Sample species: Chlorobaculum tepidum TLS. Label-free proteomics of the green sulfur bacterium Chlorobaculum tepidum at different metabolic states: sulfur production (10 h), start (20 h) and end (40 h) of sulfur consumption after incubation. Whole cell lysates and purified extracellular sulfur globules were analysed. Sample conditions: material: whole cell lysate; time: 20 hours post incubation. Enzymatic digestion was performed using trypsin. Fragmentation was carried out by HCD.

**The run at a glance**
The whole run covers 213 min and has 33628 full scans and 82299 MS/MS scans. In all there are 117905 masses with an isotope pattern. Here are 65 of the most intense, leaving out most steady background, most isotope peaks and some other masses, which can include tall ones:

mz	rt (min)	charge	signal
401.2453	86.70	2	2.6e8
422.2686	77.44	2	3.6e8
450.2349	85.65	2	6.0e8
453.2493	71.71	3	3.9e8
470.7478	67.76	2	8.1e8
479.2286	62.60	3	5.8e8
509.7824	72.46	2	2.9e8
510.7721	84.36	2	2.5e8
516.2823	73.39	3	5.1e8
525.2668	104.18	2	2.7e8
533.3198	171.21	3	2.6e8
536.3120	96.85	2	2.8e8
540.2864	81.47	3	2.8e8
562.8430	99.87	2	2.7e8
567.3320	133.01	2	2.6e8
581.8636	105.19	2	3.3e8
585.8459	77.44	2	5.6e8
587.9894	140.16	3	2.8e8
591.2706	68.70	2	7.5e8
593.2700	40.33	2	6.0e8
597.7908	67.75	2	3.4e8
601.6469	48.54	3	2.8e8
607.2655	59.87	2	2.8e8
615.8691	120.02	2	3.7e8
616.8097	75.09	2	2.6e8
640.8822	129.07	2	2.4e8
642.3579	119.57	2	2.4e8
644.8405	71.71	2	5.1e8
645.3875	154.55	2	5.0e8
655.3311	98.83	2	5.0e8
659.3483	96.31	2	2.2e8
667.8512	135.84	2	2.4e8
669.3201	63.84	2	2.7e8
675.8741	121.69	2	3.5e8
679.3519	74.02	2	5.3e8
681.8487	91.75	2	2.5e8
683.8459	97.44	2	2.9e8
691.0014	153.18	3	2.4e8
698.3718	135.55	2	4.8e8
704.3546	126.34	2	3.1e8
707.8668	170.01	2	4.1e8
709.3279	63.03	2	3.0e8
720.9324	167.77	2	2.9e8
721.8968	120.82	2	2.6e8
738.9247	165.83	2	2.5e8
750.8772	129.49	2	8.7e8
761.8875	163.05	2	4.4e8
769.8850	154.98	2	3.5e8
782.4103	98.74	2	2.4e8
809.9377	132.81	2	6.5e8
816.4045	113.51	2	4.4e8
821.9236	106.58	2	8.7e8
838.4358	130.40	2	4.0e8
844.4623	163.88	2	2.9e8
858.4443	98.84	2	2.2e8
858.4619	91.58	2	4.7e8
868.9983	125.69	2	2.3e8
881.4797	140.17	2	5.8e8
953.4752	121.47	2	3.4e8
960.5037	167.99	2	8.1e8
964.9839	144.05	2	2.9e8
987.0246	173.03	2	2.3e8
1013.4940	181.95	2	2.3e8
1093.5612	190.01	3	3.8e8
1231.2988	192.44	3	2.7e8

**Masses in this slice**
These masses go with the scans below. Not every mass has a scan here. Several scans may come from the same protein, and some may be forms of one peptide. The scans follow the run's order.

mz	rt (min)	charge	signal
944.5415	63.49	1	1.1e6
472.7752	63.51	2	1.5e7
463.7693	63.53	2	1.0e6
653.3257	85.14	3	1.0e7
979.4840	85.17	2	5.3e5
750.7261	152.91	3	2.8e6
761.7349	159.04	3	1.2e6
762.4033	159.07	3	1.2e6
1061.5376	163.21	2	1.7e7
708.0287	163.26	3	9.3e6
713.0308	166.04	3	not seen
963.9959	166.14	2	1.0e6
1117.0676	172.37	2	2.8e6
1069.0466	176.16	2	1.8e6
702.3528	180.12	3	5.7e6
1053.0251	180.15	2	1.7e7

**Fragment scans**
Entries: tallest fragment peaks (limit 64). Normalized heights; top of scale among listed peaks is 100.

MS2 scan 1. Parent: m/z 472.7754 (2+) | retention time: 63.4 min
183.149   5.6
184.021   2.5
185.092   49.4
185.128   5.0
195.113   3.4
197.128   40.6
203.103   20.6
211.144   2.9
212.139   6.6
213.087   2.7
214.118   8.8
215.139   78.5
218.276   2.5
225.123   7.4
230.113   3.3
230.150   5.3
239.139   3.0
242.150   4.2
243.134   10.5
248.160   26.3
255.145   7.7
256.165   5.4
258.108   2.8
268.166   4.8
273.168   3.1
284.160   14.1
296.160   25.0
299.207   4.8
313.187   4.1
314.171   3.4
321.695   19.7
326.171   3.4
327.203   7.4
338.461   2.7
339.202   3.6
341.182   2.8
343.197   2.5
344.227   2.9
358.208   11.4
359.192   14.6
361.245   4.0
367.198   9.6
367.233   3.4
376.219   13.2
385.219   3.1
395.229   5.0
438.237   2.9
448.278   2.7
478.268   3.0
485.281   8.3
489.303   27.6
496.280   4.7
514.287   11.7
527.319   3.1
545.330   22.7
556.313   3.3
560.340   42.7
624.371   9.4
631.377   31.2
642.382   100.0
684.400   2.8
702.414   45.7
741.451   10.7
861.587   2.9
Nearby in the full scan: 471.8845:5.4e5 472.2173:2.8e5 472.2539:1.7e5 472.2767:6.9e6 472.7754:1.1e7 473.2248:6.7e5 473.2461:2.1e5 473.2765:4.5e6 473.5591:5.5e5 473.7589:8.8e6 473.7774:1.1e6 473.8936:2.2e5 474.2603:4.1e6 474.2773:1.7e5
Annotation: 215.14 (a2+), 702.41 (y7+), 560.34 (y5+), 631.38 (y6+), 489.30 (y4+), 248.16 (y2+), 296.16 (b3-H2O+), 359.19 (y3-NH3+), 376.22 (y3+), 358.21 (y3-H2O+), 243.13 (b2+), 367.20 (b4-H2O+), 214.12 (AAA internal), 327.20 (IAAA internal), 225.12 (b2-H2O+), 256.17 (IAA internal), 230.15 (y2-H2O+), 185.13 (IA internal), 242.15 (LQ internal), 313.19 (ALQ internal), 314.17 (b3+), 230.11 (QT internal), 438.24 (b5-H2O+), 684.40 (y7-H2O+), 343.20 (y7-NH3++)
Top hit: EIAAALQTK
Estimated probability: 99%
From: Uncharacterized protein (CT0291, Q8KFN1)
Probably co-isolated: TTVPPSLTK [z=2] - 203.10 (b2+), 361.25 (y3+), 448.28 (y4+), 496.28 (b5+), 545.33 (y5+), 642.38 (y6+), 741.45 (y7+)

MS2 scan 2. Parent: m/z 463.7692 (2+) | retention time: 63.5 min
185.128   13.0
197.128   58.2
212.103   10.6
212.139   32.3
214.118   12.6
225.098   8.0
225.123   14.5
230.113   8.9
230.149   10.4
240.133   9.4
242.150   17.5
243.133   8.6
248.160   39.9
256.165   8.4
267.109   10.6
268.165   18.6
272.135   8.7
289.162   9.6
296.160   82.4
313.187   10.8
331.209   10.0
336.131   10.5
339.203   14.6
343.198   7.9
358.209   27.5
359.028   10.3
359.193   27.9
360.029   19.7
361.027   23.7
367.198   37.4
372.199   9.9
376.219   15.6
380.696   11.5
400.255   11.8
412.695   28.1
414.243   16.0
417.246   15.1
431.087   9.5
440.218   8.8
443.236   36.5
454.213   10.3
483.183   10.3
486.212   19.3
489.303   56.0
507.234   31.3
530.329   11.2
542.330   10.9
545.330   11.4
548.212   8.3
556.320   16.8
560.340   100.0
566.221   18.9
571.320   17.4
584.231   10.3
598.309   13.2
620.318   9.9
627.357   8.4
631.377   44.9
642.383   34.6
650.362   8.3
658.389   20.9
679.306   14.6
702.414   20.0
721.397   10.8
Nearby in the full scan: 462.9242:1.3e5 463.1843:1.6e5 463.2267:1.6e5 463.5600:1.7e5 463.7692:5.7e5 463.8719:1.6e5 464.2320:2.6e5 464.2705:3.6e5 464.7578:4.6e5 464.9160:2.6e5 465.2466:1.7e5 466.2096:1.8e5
Against scan 1, this peptide measures about 18.01 Da lighter. Shared peaks include that scan's y2+, y3+, y4+, y5+, y6+ and y7+. Shifted by that mass: that scan's b2+ to 225.12, b3+ to 296.16.
Annotation: 560.34 (y5+), 296.16 (b3+), 197.13 (a2+), 489.30 (y4+), 631.38 (y6+), 248.16 (y2+), 367.20 (b4+), 359.19 (y3-NH3+), 358.21 (y3-H2O+), 702.41 (y7+), 268.17 (a3+), 242.15 (LQ internal), 376.22 (y3+), 339.20 (a4+), 225.12 (b2+), 185.13 (IA internal), 214.12 (AAA internal), 542.33 (y5-H2O+), 313.19 (ALQ internal), 212.10 (QT-H2O internal), 230.15 (y2-H2O+), 230.11 (QT internal), 256.17 (IAA internal), 343.20 (y7-NH3++)
Top hit: [Glu->pyro-Glu]-EIAAALQTK
Estimated probability: 75%
From: Uncharacterized protein (CT0291, Q8KFN1), if the peptide is right

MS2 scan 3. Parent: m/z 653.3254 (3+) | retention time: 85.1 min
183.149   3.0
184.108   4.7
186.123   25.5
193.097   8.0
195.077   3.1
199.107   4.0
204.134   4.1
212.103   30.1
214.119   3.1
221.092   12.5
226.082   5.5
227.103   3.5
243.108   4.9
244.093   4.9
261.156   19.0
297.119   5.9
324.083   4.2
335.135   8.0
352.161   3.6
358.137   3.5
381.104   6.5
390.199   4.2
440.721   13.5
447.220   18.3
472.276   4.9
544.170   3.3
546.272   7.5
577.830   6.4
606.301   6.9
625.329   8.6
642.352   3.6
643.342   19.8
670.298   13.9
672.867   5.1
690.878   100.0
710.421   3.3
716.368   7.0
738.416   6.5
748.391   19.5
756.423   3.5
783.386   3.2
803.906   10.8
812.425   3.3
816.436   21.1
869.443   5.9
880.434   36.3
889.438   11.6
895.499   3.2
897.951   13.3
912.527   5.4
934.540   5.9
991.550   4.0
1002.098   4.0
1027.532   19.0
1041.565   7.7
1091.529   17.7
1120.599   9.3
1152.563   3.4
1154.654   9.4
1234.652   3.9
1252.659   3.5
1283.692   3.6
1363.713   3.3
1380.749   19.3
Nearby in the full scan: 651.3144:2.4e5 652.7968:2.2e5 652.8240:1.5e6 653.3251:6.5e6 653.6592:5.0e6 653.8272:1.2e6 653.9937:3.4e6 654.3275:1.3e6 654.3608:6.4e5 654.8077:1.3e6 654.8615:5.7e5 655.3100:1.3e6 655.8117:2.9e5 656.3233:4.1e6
Annotation: 690.88 (y13++), 186.12 (y2-H2O+), 643.34 (y7+), 748.39 (y14++), 1380.75 (y13+), 261.16 (y3+), 447.22 (y5+), 897.95 (y17++), 221.09 (b2+), 889.44 (y17-NH3++), 803.91 (y15-NH3++), 1154.65 (y11+), 625.33 (y7-H2O+), 193.10 (a2+), 335.14 (b3+), 1041.57 (y10+), 738.42 (y8-H2O+), 577.83 (y11++), 869.44 (y16++), 912.53 (y9+), 244.09 (QD internal), 243.11 (NQ internal), 390.20 (y4+), 204.13 (y2+), 199.11 (PE-CO internal), 642.35 (y12++), 1283.69 (y12+), 227.10 (PE internal), 358.14 (NQD internal), 756.42 (y8+), 1363.71 (y13-NH3+), 812.43 (y15++), 895.50 (y9-NH3+)
Top hit: YGNQDPEIERIPVGEGGK
Estimated probability: 99%
From: Uncharacterized protein (CT0291, Q8KFN1)
Probably co-isolated: NVPNPIYM[Oxidation]QGR [z=2] - 214.12 (b2+), 670.30 (y5+), 783.39 (y6+), 880.43 (y7+), 1091.53 (y9+)

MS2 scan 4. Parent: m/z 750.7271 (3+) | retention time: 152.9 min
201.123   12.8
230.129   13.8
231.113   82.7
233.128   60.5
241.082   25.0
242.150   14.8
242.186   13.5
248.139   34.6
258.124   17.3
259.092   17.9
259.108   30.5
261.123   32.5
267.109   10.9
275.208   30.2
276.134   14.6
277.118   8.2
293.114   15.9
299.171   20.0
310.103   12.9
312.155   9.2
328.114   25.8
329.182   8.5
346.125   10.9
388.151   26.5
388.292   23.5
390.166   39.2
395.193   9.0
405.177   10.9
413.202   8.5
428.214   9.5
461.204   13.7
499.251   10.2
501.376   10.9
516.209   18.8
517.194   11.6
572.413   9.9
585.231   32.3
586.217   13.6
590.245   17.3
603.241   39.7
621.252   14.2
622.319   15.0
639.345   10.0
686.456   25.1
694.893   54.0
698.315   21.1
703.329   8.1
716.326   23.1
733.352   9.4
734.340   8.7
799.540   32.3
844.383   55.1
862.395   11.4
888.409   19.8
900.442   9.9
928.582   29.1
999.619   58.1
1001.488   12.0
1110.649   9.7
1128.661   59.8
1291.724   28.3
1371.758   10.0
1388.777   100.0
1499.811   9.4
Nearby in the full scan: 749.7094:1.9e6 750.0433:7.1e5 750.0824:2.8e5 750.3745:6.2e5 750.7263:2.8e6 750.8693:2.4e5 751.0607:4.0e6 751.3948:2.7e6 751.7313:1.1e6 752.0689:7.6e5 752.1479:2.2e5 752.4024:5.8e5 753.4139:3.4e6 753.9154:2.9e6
Annotation: 1388.78 (y12+), 233.13 (PY-CO internal), 1128.66 (y10+), 999.62 (y9+), 844.38 (b7-H2O+), 694.89 (y12++), 603.24 (b5-H2O+), 390.17 (PYE internal), 248.14 (a2+), 261.12 (PY internal), 799.54 (y7+), 259.11 (b2-NH3+), 275.21 (y2+), 928.58 (y8+), 1291.72 (y11+), 388.15 (b3-NH3+), 328.11 (EES-H2O internal), 686.46 (y6+), 241.08 (EE-H2O internal), 388.29 (y3+), 716.33 (b6-H2O+), 299.17 (LNA internal), 516.21 (b4-H2O+), 259.09 (EE internal), 590.25 (PYEAE internal), 258.12 (b2-H2O+), 293.11 (YE internal), 242.15 (IQ internal), 276.13 (b2+), 621.25 (b5+), 461.20 (PYEA internal), 242.19 (IK internal), 201.12 (SI internal), 517.19 (b4-NH3+), 862.40 (b7+), 405.18 (b3+), 501.38 (y4+), 346.13 (EES internal), 1371.76 (y12-NH3+), 572.41 (y5+), 1110.65 (y10-H2O+), 428.21 (AELN internal), 1499.81 (y13-NH3+), 734.34 (b6+), 329.18 (SIQ internal), 277.12 (FE internal), 703.33 (PYEAEL internal)
Top hit: QFEESIQPYEAELNAIIKK
Estimated probability: 99%
From: Uncharacterized protein (CT0291, Q8KFN1)

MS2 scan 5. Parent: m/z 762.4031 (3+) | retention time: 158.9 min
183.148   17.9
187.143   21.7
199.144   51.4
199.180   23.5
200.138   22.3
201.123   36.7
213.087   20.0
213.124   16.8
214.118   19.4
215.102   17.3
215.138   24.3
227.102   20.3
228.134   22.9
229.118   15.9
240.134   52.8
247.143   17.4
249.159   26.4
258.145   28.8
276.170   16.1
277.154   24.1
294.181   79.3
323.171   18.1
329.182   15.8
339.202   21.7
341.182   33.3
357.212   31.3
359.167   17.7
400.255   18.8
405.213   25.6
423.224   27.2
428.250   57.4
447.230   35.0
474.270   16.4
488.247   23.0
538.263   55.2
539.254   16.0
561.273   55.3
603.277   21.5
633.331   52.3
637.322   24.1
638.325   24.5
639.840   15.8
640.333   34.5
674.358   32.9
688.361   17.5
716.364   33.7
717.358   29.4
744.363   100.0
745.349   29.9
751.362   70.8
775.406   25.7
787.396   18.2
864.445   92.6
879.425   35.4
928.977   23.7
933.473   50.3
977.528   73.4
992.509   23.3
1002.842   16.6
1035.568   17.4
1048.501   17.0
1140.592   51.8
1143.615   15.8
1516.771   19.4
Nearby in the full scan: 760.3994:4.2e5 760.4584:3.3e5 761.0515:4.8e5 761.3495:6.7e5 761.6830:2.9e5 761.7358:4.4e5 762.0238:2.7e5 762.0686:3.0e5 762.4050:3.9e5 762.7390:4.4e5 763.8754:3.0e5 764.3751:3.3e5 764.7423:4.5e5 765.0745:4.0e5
Annotation: 864.45 (y7+), 294.18 (y2+), 977.53 (y8+), 751.36 (y6+), 428.25 (b4+), 240.13 (b2-H2O+), 1140.59 (y9+), 640.33 (b6+), 716.36 (PDKFDL internal), 341.18 (PDK internal), 357.21 (b3+), 258.15 (b2+), 423.22 (y3+), 405.21 (y3-H2O+), 638.33 (y5+ iso1), 277.15 (y2-NH3+), 637.32 (y5+), 488.25 (PDKF internal), 339.20 (b3-H2O+), 603.28 (PDKFD internal), 400.26 (a4+), 276.17 (y2-H2O+)
Top hit: KEVAPDKFDLYLLNVDEFK via the M+2 peak
Estimated probability: 99%
From: Uncharacterized protein (CT0291, Q8KFN1)

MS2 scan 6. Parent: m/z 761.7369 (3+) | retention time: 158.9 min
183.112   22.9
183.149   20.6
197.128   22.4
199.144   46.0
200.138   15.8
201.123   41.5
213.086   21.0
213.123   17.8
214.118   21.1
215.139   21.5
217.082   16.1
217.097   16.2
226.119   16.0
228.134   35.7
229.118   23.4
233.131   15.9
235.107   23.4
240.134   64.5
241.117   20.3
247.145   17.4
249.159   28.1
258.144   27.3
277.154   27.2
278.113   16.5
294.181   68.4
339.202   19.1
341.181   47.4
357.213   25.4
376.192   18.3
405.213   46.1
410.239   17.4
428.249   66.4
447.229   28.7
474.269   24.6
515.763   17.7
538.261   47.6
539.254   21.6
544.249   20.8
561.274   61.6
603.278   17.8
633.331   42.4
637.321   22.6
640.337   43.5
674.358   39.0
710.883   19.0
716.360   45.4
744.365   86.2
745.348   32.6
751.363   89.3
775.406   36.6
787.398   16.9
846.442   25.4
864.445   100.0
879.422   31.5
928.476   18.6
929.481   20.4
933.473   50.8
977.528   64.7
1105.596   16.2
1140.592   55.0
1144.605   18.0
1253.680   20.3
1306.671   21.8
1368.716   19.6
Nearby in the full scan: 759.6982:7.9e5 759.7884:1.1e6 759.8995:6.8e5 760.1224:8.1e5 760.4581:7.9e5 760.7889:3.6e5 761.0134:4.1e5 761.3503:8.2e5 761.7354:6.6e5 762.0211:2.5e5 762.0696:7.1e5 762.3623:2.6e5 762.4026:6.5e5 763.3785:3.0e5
Annotation: 864.45 (y7+), 751.36 (y6+), 294.18 (y2+), 428.25 (b4+), 977.53 (y8+), 240.13 (b2-H2O+), 1140.59 (y9+), 341.18 (PDK internal), 405.21 (y3-H2O+), 716.36 (PDKFDL internal), 201.12 (EV-CO internal), 228.13 (LN internal), 258.14 (b2+), 277.15 (y2-NH3+), 357.21 (b3+), 846.44 (y7-H2O+), 229.12 (EV internal), 637.32 (y5+), 1306.67 (b11+), 214.12 (NV internal), 213.09 (PD internal), 1253.68 (y10+), 241.12 (b2-NH3+), 339.20 (b3-H2O+), 928.48 (y15++), 603.28 (PDKFD internal), 515.76 (b9++), 410.24 (b4-H2O+), 200.14 (LN-CO internal)
Top hit: KEVAPDKFDLYLLNVDEFK
Estimated probability: 98%
From: Uncharacterized protein (CT0291, Q8KFN1)

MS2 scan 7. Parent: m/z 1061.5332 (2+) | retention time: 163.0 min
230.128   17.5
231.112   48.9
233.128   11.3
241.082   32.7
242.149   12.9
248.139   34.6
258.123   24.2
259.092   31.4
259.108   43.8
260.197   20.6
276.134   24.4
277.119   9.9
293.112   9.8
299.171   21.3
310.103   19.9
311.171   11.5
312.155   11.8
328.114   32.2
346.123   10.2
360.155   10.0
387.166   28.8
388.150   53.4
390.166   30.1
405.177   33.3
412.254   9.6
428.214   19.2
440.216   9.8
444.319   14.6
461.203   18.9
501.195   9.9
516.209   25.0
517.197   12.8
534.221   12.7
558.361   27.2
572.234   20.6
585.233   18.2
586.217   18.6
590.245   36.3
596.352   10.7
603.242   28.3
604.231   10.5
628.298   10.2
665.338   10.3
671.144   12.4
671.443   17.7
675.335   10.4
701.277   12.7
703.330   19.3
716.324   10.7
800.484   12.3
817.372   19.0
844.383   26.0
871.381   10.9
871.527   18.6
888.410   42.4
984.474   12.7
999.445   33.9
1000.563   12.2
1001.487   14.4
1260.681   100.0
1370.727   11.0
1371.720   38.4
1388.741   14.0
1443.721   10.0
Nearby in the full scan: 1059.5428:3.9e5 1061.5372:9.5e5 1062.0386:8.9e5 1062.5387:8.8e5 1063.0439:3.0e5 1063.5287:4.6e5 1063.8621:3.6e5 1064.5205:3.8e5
Compared with scan 4, this peptide measures about 128.11 Da lighter. The peaks in common include that scan's b2+ and b3+. Moved by the same mass: that scan's y6+ to 558.36 (y5+ here), y7+ to 671.44 (y6+ here), y8+ to 800.48 (y7+ here), y9+ to 871.53 (y8+ here), y10+ to 1000.56 (y9+ here).
Annotation: 1260.68 (y11+), 388.15 (b3-NH3+), 259.11 (b2-NH3+), 1371.72 (y12-NH3+), 590.25 (PYEAE internal), 248.14 (a2+), 405.18 (b3+), 241.08 (EE-H2O internal), 328.11 (EES-H2O internal), 259.09 (EE internal), 390.17 (PYE internal), 387.17 (b3-H2O+), 603.24 (b5-H2O+), 558.36 (y5+), 844.38 (b7-H2O+), 516.21 (b4-H2O+), 276.13 (b2+), 258.12 (b2-H2O+), 299.17 (LNA internal), 260.20 (y2+), 703.33 (PYEAEL internal), 428.21 (AELN internal), 461.20 (PYEA internal), 871.53 (y8+), 671.44 (y6+), 444.32 (y4+), 1388.74 (y12+), 242.15 (IQ internal), 517.20 (b4-NH3+), 534.22 (b4+), 800.48 (y7+), 1000.56 (y9+), 1370.73 (y12-H2O+), 716.32 (b6-H2O+), 604.23 (b5-NH3+), 346.12 (EES internal), 277.12 (FE internal), 293.11 (YE internal), 412.25 (LNAI internal)
Top hit: QFEESIQPYEAELNAIIK
Estimated probability: 90%
From: Uncharacterized protein (CT0291, Q8KFN1)

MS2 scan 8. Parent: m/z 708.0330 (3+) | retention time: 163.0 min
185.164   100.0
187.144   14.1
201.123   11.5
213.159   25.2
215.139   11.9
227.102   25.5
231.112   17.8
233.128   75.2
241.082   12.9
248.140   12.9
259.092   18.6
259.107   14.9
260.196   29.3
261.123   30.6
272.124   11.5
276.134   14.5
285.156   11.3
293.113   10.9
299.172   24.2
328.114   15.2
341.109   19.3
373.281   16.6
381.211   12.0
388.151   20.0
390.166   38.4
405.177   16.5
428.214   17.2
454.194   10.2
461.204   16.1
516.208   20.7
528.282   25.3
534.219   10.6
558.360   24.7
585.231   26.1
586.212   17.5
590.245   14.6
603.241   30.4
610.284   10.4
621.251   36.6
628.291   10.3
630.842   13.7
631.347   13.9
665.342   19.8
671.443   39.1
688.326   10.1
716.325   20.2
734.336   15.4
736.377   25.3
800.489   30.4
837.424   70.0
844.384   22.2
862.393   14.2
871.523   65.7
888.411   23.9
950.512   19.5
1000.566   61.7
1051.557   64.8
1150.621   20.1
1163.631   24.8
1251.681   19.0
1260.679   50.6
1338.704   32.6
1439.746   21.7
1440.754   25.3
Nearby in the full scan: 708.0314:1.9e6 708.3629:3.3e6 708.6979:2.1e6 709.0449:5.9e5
The same neutral mass as scan 7, at another charge and at about the same time. Recurring here: that scan's b4+, y2+, y5+, y6+, y7+, y8+, y9+ and y11+.
Annotation: 871.52 (y8+), 1000.57 (y9+), 1260.68 (y11+), 671.44 (y6+), 390.17 (PYE internal), 621.25 (b5+), 603.24 (b5-H2O+), 800.49 (y7+), 260.20 (y2+), 1163.63 (y10+), 558.36 (y5+), 299.17 (LNA internal), 844.38 (b7-H2O+), 516.21 (b4-H2O+), 716.33 (b6-H2O+), 388.15 (b3-NH3+), 428.21 (AELN internal), 373.28 (y3+), 405.18 (b3+), 461.20 (PYEA internal), 734.34 (b6+), 259.11 (b2-NH3+), 590.25 (PYEAE internal), 276.13 (b2+), 862.39 (b7+), 187.14 (y3++), 631.35 (y11++ iso1), 630.84 (y11++), 248.14 (a2+), 534.22 (b4+)
Top hit: QFEESIQPYEAELNAIIK
Estimated probability: 90%
From: Uncharacterized protein (CT0291, Q8KFN1)
Probably co-isolated: VLGNGELTSTVTITAHFFSK [z=3] - 213.16 (b2+), 381.21 (y3+), 528.28 (y4+), 665.34 (y5+), 736.38 (y6+), 837.42 (y7+), 950.51 (y8+), 1051.56 (y9+), 1150.62 (y10+), 1338.70 (y12+), 1439.75 (y13+)

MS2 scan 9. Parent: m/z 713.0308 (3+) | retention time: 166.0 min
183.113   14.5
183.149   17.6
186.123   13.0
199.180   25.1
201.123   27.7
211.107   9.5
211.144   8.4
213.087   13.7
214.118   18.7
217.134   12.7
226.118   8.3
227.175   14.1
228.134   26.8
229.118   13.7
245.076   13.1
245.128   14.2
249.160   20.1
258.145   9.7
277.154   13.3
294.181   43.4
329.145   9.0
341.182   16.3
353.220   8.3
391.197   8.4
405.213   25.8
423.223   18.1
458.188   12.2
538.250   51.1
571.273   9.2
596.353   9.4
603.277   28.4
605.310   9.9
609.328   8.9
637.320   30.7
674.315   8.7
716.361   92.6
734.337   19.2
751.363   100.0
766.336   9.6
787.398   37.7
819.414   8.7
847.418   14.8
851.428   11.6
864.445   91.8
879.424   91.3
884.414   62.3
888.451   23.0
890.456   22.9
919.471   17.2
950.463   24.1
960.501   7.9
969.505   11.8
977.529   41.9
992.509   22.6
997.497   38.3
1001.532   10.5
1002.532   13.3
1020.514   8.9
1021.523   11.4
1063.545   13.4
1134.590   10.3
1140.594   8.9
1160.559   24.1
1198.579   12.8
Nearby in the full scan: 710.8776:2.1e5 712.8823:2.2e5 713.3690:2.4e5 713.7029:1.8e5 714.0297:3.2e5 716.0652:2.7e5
Relative to scan 6, this peptide measures about 146.12 Da lighter. Shared peaks include scan 6's y2+, y5+, y6+, y7+, y8+ and y9+. Moved by the same mass: that scan's b11+ to 1160.56 (b10+ here).
Annotation: 751.36 (y6+), 864.45 (y7+), 884.41 (b8+), 538.25 (y4+), 294.18 (y2+), 977.53 (y8+), 997.50 (b9+), 787.40 (b7+), 637.32 (y5+), 201.12 (a2+), 228.13 (LN internal), 405.21 (y3-H2O+), 199.18 (LL-CO internal), 1160.56 (b10+), 734.34 (y6-NH3+), 214.12 (NV internal), 423.22 (y3+), 919.47 (y15++), 341.18 (PDK internal), 847.42 (y7-NH3+), 227.18 (LL internal), 213.09 (PD internal), 229.12 (b2+), 277.15 (y2-NH3+), 245.08 (DE internal), 186.12 (NV-CO internal), 458.19 (NVDE internal), 969.51 (a9+), 211.11 (b2-H2O+), 329.15 (NVD internal), 1140.59 (y9+), 391.20 (DKF internal), 960.50 (y8-NH3+)
Top hit: EVAPDKFD[Dehydrated]LYLLNVDEFK
Estimated probability: 50%
Other possibilities: EVAPD[Dehydrated]KFDLYLLNVDEFK 35%
From: Uncharacterized protein (CT0291, Q8KFN1)

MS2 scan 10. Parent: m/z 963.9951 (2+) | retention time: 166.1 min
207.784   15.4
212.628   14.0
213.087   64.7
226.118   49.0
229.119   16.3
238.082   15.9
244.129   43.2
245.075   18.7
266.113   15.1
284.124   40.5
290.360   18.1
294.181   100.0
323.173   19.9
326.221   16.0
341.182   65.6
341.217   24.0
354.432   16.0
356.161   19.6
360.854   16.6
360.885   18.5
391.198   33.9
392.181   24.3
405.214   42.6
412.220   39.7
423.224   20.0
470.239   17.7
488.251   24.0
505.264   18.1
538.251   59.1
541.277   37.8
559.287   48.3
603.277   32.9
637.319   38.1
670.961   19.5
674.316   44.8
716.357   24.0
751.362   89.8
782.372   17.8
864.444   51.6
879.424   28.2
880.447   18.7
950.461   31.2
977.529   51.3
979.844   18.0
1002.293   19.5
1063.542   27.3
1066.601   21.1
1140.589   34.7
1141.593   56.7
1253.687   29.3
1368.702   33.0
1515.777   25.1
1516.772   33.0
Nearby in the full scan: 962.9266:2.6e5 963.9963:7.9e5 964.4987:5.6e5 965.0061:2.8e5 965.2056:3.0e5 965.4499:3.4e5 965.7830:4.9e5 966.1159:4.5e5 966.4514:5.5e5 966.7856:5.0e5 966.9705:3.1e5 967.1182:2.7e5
Against scan 6, this peptide measures about 356.21 Da lighter. The peaks in common include scan 6's y2+, y5+, y6+, y7+, y8+, y9+ and y10+. Shifted by that mass: scan 6's b11+ to 950.46 (b8+ here).
Annotation: 294.18 (y2+), 751.36 (y6+), 341.18 (PDK internal), 213.09 (PD internal), 538.25 (y4+), 864.44 (y7+), 977.53 (y8+), 559.29 (b5+), 674.32 (b6+), 244.13 (DK internal), 405.21 (y3-H2O+), 284.12 (b3+), 412.22 (b4+), 637.32 (y5+), 541.28 (b5-H2O+), 1140.59 (y9+), 391.20 (DKF internal), 1516.77 (y12+ iso1), 1368.70 (y11+), 603.28 (PDKFD internal), 950.46 (b8+), 1253.69 (y10+), 1063.54 (b9+), 1515.78 (y12+), 392.18 (DLY internal), 488.25 (PDKF internal), 716.36 (PDKFDL internal), 341.22 (LLN internal), 423.22 (y3+), 245.08 (DE internal), 505.26 (DLYL internal), 229.12 (DL internal), 266.11 (b3-H2O+)
Top hit: APDKFDLYLLNVDEFK
Estimated probability: 99%
From: Uncharacterized protein (CT0291, Q8KFN1)

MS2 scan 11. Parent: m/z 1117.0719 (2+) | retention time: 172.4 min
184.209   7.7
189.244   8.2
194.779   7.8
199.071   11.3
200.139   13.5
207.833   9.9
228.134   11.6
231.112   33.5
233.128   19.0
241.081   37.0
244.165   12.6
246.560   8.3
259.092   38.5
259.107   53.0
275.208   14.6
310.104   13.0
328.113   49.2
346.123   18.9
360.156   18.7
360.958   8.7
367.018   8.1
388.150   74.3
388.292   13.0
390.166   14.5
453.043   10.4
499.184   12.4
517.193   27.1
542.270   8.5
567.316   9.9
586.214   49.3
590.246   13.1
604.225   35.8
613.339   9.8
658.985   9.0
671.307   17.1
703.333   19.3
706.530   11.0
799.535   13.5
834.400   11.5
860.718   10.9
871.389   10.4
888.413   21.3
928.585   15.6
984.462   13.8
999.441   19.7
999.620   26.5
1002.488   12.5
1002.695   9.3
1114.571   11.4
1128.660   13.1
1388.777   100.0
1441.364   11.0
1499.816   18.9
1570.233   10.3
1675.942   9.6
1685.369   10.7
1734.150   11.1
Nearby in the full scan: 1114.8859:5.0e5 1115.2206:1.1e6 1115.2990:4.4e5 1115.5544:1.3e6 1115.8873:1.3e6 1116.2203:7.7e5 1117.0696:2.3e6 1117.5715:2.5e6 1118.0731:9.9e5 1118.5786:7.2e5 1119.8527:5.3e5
Compared with scan 4, this peptide measures about 17.03 Da lighter. The peaks in common include that scan's y2+, y3+, y7+, y8+, y9+, y10+ and y12+. Moved by the same mass: scan 4's b2+ to 259.11, b3+ to 388.15, b5+ to 604.23.
Annotation: 1388.78 (y12+), 388.15 (b3+), 259.11 (b2+), 586.21 (b5-H2O+), 328.11 (EES-H2O internal), 259.09 (EE internal), 241.08 (EE-H2O internal), 604.23 (b5+), 231.11 (a2+), 517.19 (b4+), 999.62 (y9+), 703.33 (PYEAEL internal), 346.12 (EES internal), 1499.82 (y13-NH3+), 360.16 (a3+), 928.59 (y8+), 275.21 (y2+), 390.17 (PYE internal), 200.14 (LN-CO internal), 799.54 (y7+), 590.25 (PYEAE internal), 1128.66 (y10+), 388.29 (y3+), 499.18 (b4-H2O+), 228.13 (LN internal)
Top hit: [Gln->pyro-Glu]-QFEESIQPYEAELNAIIKK
Estimated probability: 99%
From: Uncharacterized protein (CT0291, Q8KFN1)

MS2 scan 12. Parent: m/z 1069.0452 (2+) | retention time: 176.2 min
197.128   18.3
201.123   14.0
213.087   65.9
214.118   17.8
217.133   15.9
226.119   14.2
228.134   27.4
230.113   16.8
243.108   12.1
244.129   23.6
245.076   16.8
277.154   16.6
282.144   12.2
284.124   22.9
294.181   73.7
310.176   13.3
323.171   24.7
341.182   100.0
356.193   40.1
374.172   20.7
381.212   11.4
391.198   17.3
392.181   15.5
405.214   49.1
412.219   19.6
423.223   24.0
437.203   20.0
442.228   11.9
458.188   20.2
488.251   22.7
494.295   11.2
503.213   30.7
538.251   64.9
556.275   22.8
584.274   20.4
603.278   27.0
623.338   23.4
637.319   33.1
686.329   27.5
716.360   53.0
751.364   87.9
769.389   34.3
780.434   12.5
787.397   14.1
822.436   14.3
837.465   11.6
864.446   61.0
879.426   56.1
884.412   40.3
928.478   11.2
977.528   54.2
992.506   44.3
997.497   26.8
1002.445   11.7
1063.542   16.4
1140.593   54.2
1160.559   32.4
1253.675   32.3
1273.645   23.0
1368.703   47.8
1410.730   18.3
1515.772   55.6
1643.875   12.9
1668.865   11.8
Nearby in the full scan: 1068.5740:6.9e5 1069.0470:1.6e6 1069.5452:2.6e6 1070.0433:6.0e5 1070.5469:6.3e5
Relative to scan 6, this peptide measures about 146.11 Da lighter. Shared peaks include that scan's y2+, y5+, y6+, y7+, y8+, y9+, y10+ and y15++. Shifted by that mass: that scan's b4+ to 282.14 (b3+ here), b11+ to 1160.56 (b10+ here).
Annotation: 341.18 (PDK internal), 751.36 (y6+), 294.18 (y2+), 213.09 (PD internal), 538.25 (y4+), 864.45 (y7+), 1515.77 (y12+), 977.53 (y8+), 1140.59 (y9+), 716.36 (PDKFDL internal), 405.21 (y3-H2O+), 1368.70 (y11+), 884.41 (b8+), 769.39 (b7+), 637.32 (y5+), 1160.56 (b10+), 1253.68 (y10+), 228.13 (LN internal), 603.28 (PDKFD internal), 997.50 (b9+), 423.22 (y3+), 244.13 (DK internal), 1273.65 (b11+), 284.12 (APD internal), 488.25 (PDKF internal), 458.19 (NVDE internal), 412.22 (APDK internal), 214.12 (NV internal), 391.20 (DKF internal), 245.08 (DE internal), 277.15 (y2-NH3+), 392.18 (DLY internal), 822.44 (y13++), 1643.88 (y13+), 282.14 (b3+), 442.23 (LNVD internal), 928.48 (y15++)
Top hit: [Glu->pyro-Glu]-EVAPDKFDLYLLNVDEFK
Estimated probability: 70%
From: Uncharacterized protein (CT0291, Q8KFN1), if the peptide is right

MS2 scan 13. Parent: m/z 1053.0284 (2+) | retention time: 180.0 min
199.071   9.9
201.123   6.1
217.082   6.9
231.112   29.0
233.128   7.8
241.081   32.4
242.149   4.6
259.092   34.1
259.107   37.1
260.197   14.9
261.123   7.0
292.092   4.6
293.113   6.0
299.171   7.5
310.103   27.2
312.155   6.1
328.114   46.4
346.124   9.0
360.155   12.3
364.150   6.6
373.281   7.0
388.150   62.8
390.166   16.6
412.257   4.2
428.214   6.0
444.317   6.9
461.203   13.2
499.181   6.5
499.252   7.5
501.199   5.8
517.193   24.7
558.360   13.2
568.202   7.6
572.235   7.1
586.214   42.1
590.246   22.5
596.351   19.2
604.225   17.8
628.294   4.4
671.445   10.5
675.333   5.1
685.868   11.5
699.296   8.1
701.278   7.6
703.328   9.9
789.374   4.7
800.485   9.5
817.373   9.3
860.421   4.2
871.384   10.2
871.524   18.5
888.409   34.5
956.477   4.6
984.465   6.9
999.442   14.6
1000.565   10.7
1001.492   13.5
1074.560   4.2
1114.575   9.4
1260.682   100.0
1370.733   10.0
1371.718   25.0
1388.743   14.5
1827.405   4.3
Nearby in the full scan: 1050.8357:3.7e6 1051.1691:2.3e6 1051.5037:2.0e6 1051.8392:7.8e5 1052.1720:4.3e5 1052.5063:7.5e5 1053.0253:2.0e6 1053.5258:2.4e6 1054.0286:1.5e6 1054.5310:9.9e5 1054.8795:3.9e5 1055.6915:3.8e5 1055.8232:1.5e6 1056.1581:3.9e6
Against scan 7, the neutral mass is about 17.01 Da lighter. Recurring here: that scan's y4+, y5+, y6+, y7+, y8+, y9+, y11+ and y12+.
Annotation: 1260.68 (y11+), 388.15 (b3+), 328.11 (EES-H2O internal), 586.21 (b5-H2O+), 259.11 (b2+), 259.09 (EE internal), 241.08 (EE-H2O internal), 231.11 (a2+), 1371.72 (y12-NH3+), 517.19 (b4+), 590.25 (PYEAE internal), 871.52 (y8+), 604.23 (b5+), 390.17 (PYE internal), 260.20 (y2+), 1388.74 (y12+), 558.36 (y5+), 461.20 (PYEA internal), 360.16 (a3+), 685.87 (y12-H2O++), 1000.57 (y9+), 671.45 (y6+), 1370.73 (y12-H2O+), 703.33 (PYEAEL internal), 199.07 (ES-H2O internal), 800.49 (y7+), 346.12 (EES internal), 699.30 (b6-H2O+), 233.13 (PY-CO internal), 299.17 (LNA internal), 261.12 (PY internal), 373.28 (y3+), 444.32 (y4+), 217.08 (ES internal), 364.15 (YEA internal), 499.18 (b4-H2O+), 201.12 (SI internal), 293.11 (YE internal), 428.21 (AELN internal), 242.15 (IQ internal), 412.26 (LNAI internal)
Top hit: [Gln->pyro-Glu]-QFEESIQPYEAELNAIIK
Estimated probability: 99%
From: Uncharacterized protein (CT0291, Q8KFN1)

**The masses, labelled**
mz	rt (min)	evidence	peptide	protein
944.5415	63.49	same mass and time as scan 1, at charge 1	EIAAALQTK	Uncharacterized protein (Q8KFN1)
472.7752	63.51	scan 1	EIAAALQTK	Uncharacterized protein (Q8KFN1)
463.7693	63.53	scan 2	[Glu->pyro-Glu]-EIAAALQTK (uncertain)	Uncharacterized protein (Q8KFN1), if the peptide is right
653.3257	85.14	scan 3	YGNQDPEIERIPVGEGGK	Uncharacterized protein (Q8KFN1)
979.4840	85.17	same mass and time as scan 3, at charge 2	YGNQDPEIERIPVGEGGK	Uncharacterized protein (Q8KFN1)
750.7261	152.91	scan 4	QFEESIQPYEAELNAIIKK	Uncharacterized protein (Q8KFN1)
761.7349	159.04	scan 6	KEVAPDKFDLYLLNVDEFK	Uncharacterized protein (Q8KFN1)
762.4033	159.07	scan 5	KEVAPDKFDLYLLNVDEFK via the M+2 peak	Uncharacterized protein (Q8KFN1)
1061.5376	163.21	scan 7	QFEESIQPYEAELNAIIK	Uncharacterized protein (Q8KFN1)
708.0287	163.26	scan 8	QFEESIQPYEAELNAIIK	Uncharacterized protein (Q8KFN1)
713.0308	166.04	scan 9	EVAPDKFD[Dehydrated]LYLLNVDEFK (site uncertain)	Uncharacterized protein (Q8KFN1)
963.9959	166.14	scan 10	APDKFDLYLLNVDEFK	Uncharacterized protein (Q8KFN1)
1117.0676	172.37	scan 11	[Gln->pyro-Glu]-QFEESIQPYEAELNAIIKK	Uncharacterized protein (Q8KFN1)
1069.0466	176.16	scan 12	[Glu->pyro-Glu]-EVAPDKFDLYLLNVDEFK (uncertain)	Uncharacterized protein (Q8KFN1), if the peptide is right
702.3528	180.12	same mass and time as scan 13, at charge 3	[Gln->pyro-Glu]-QFEESIQPYEAELNAIIK	Uncharacterized protein (Q8KFN1)
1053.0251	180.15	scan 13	[Gln->pyro-Glu]-QFEESIQPYEAELNAIIK	Uncharacterized protein (Q8KFN1)

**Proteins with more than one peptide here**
- Scans 1, 3, 4, 5, 6, 7, 8, 9, 10, 11 and 13: 7 peptides of Uncharacterized protein (CT0291, Q8KFN1). These scans cover residues 18-36, 55-73, 119-127 and 138-155 of its 163 residues. Scans 2 and 12 may belong here too.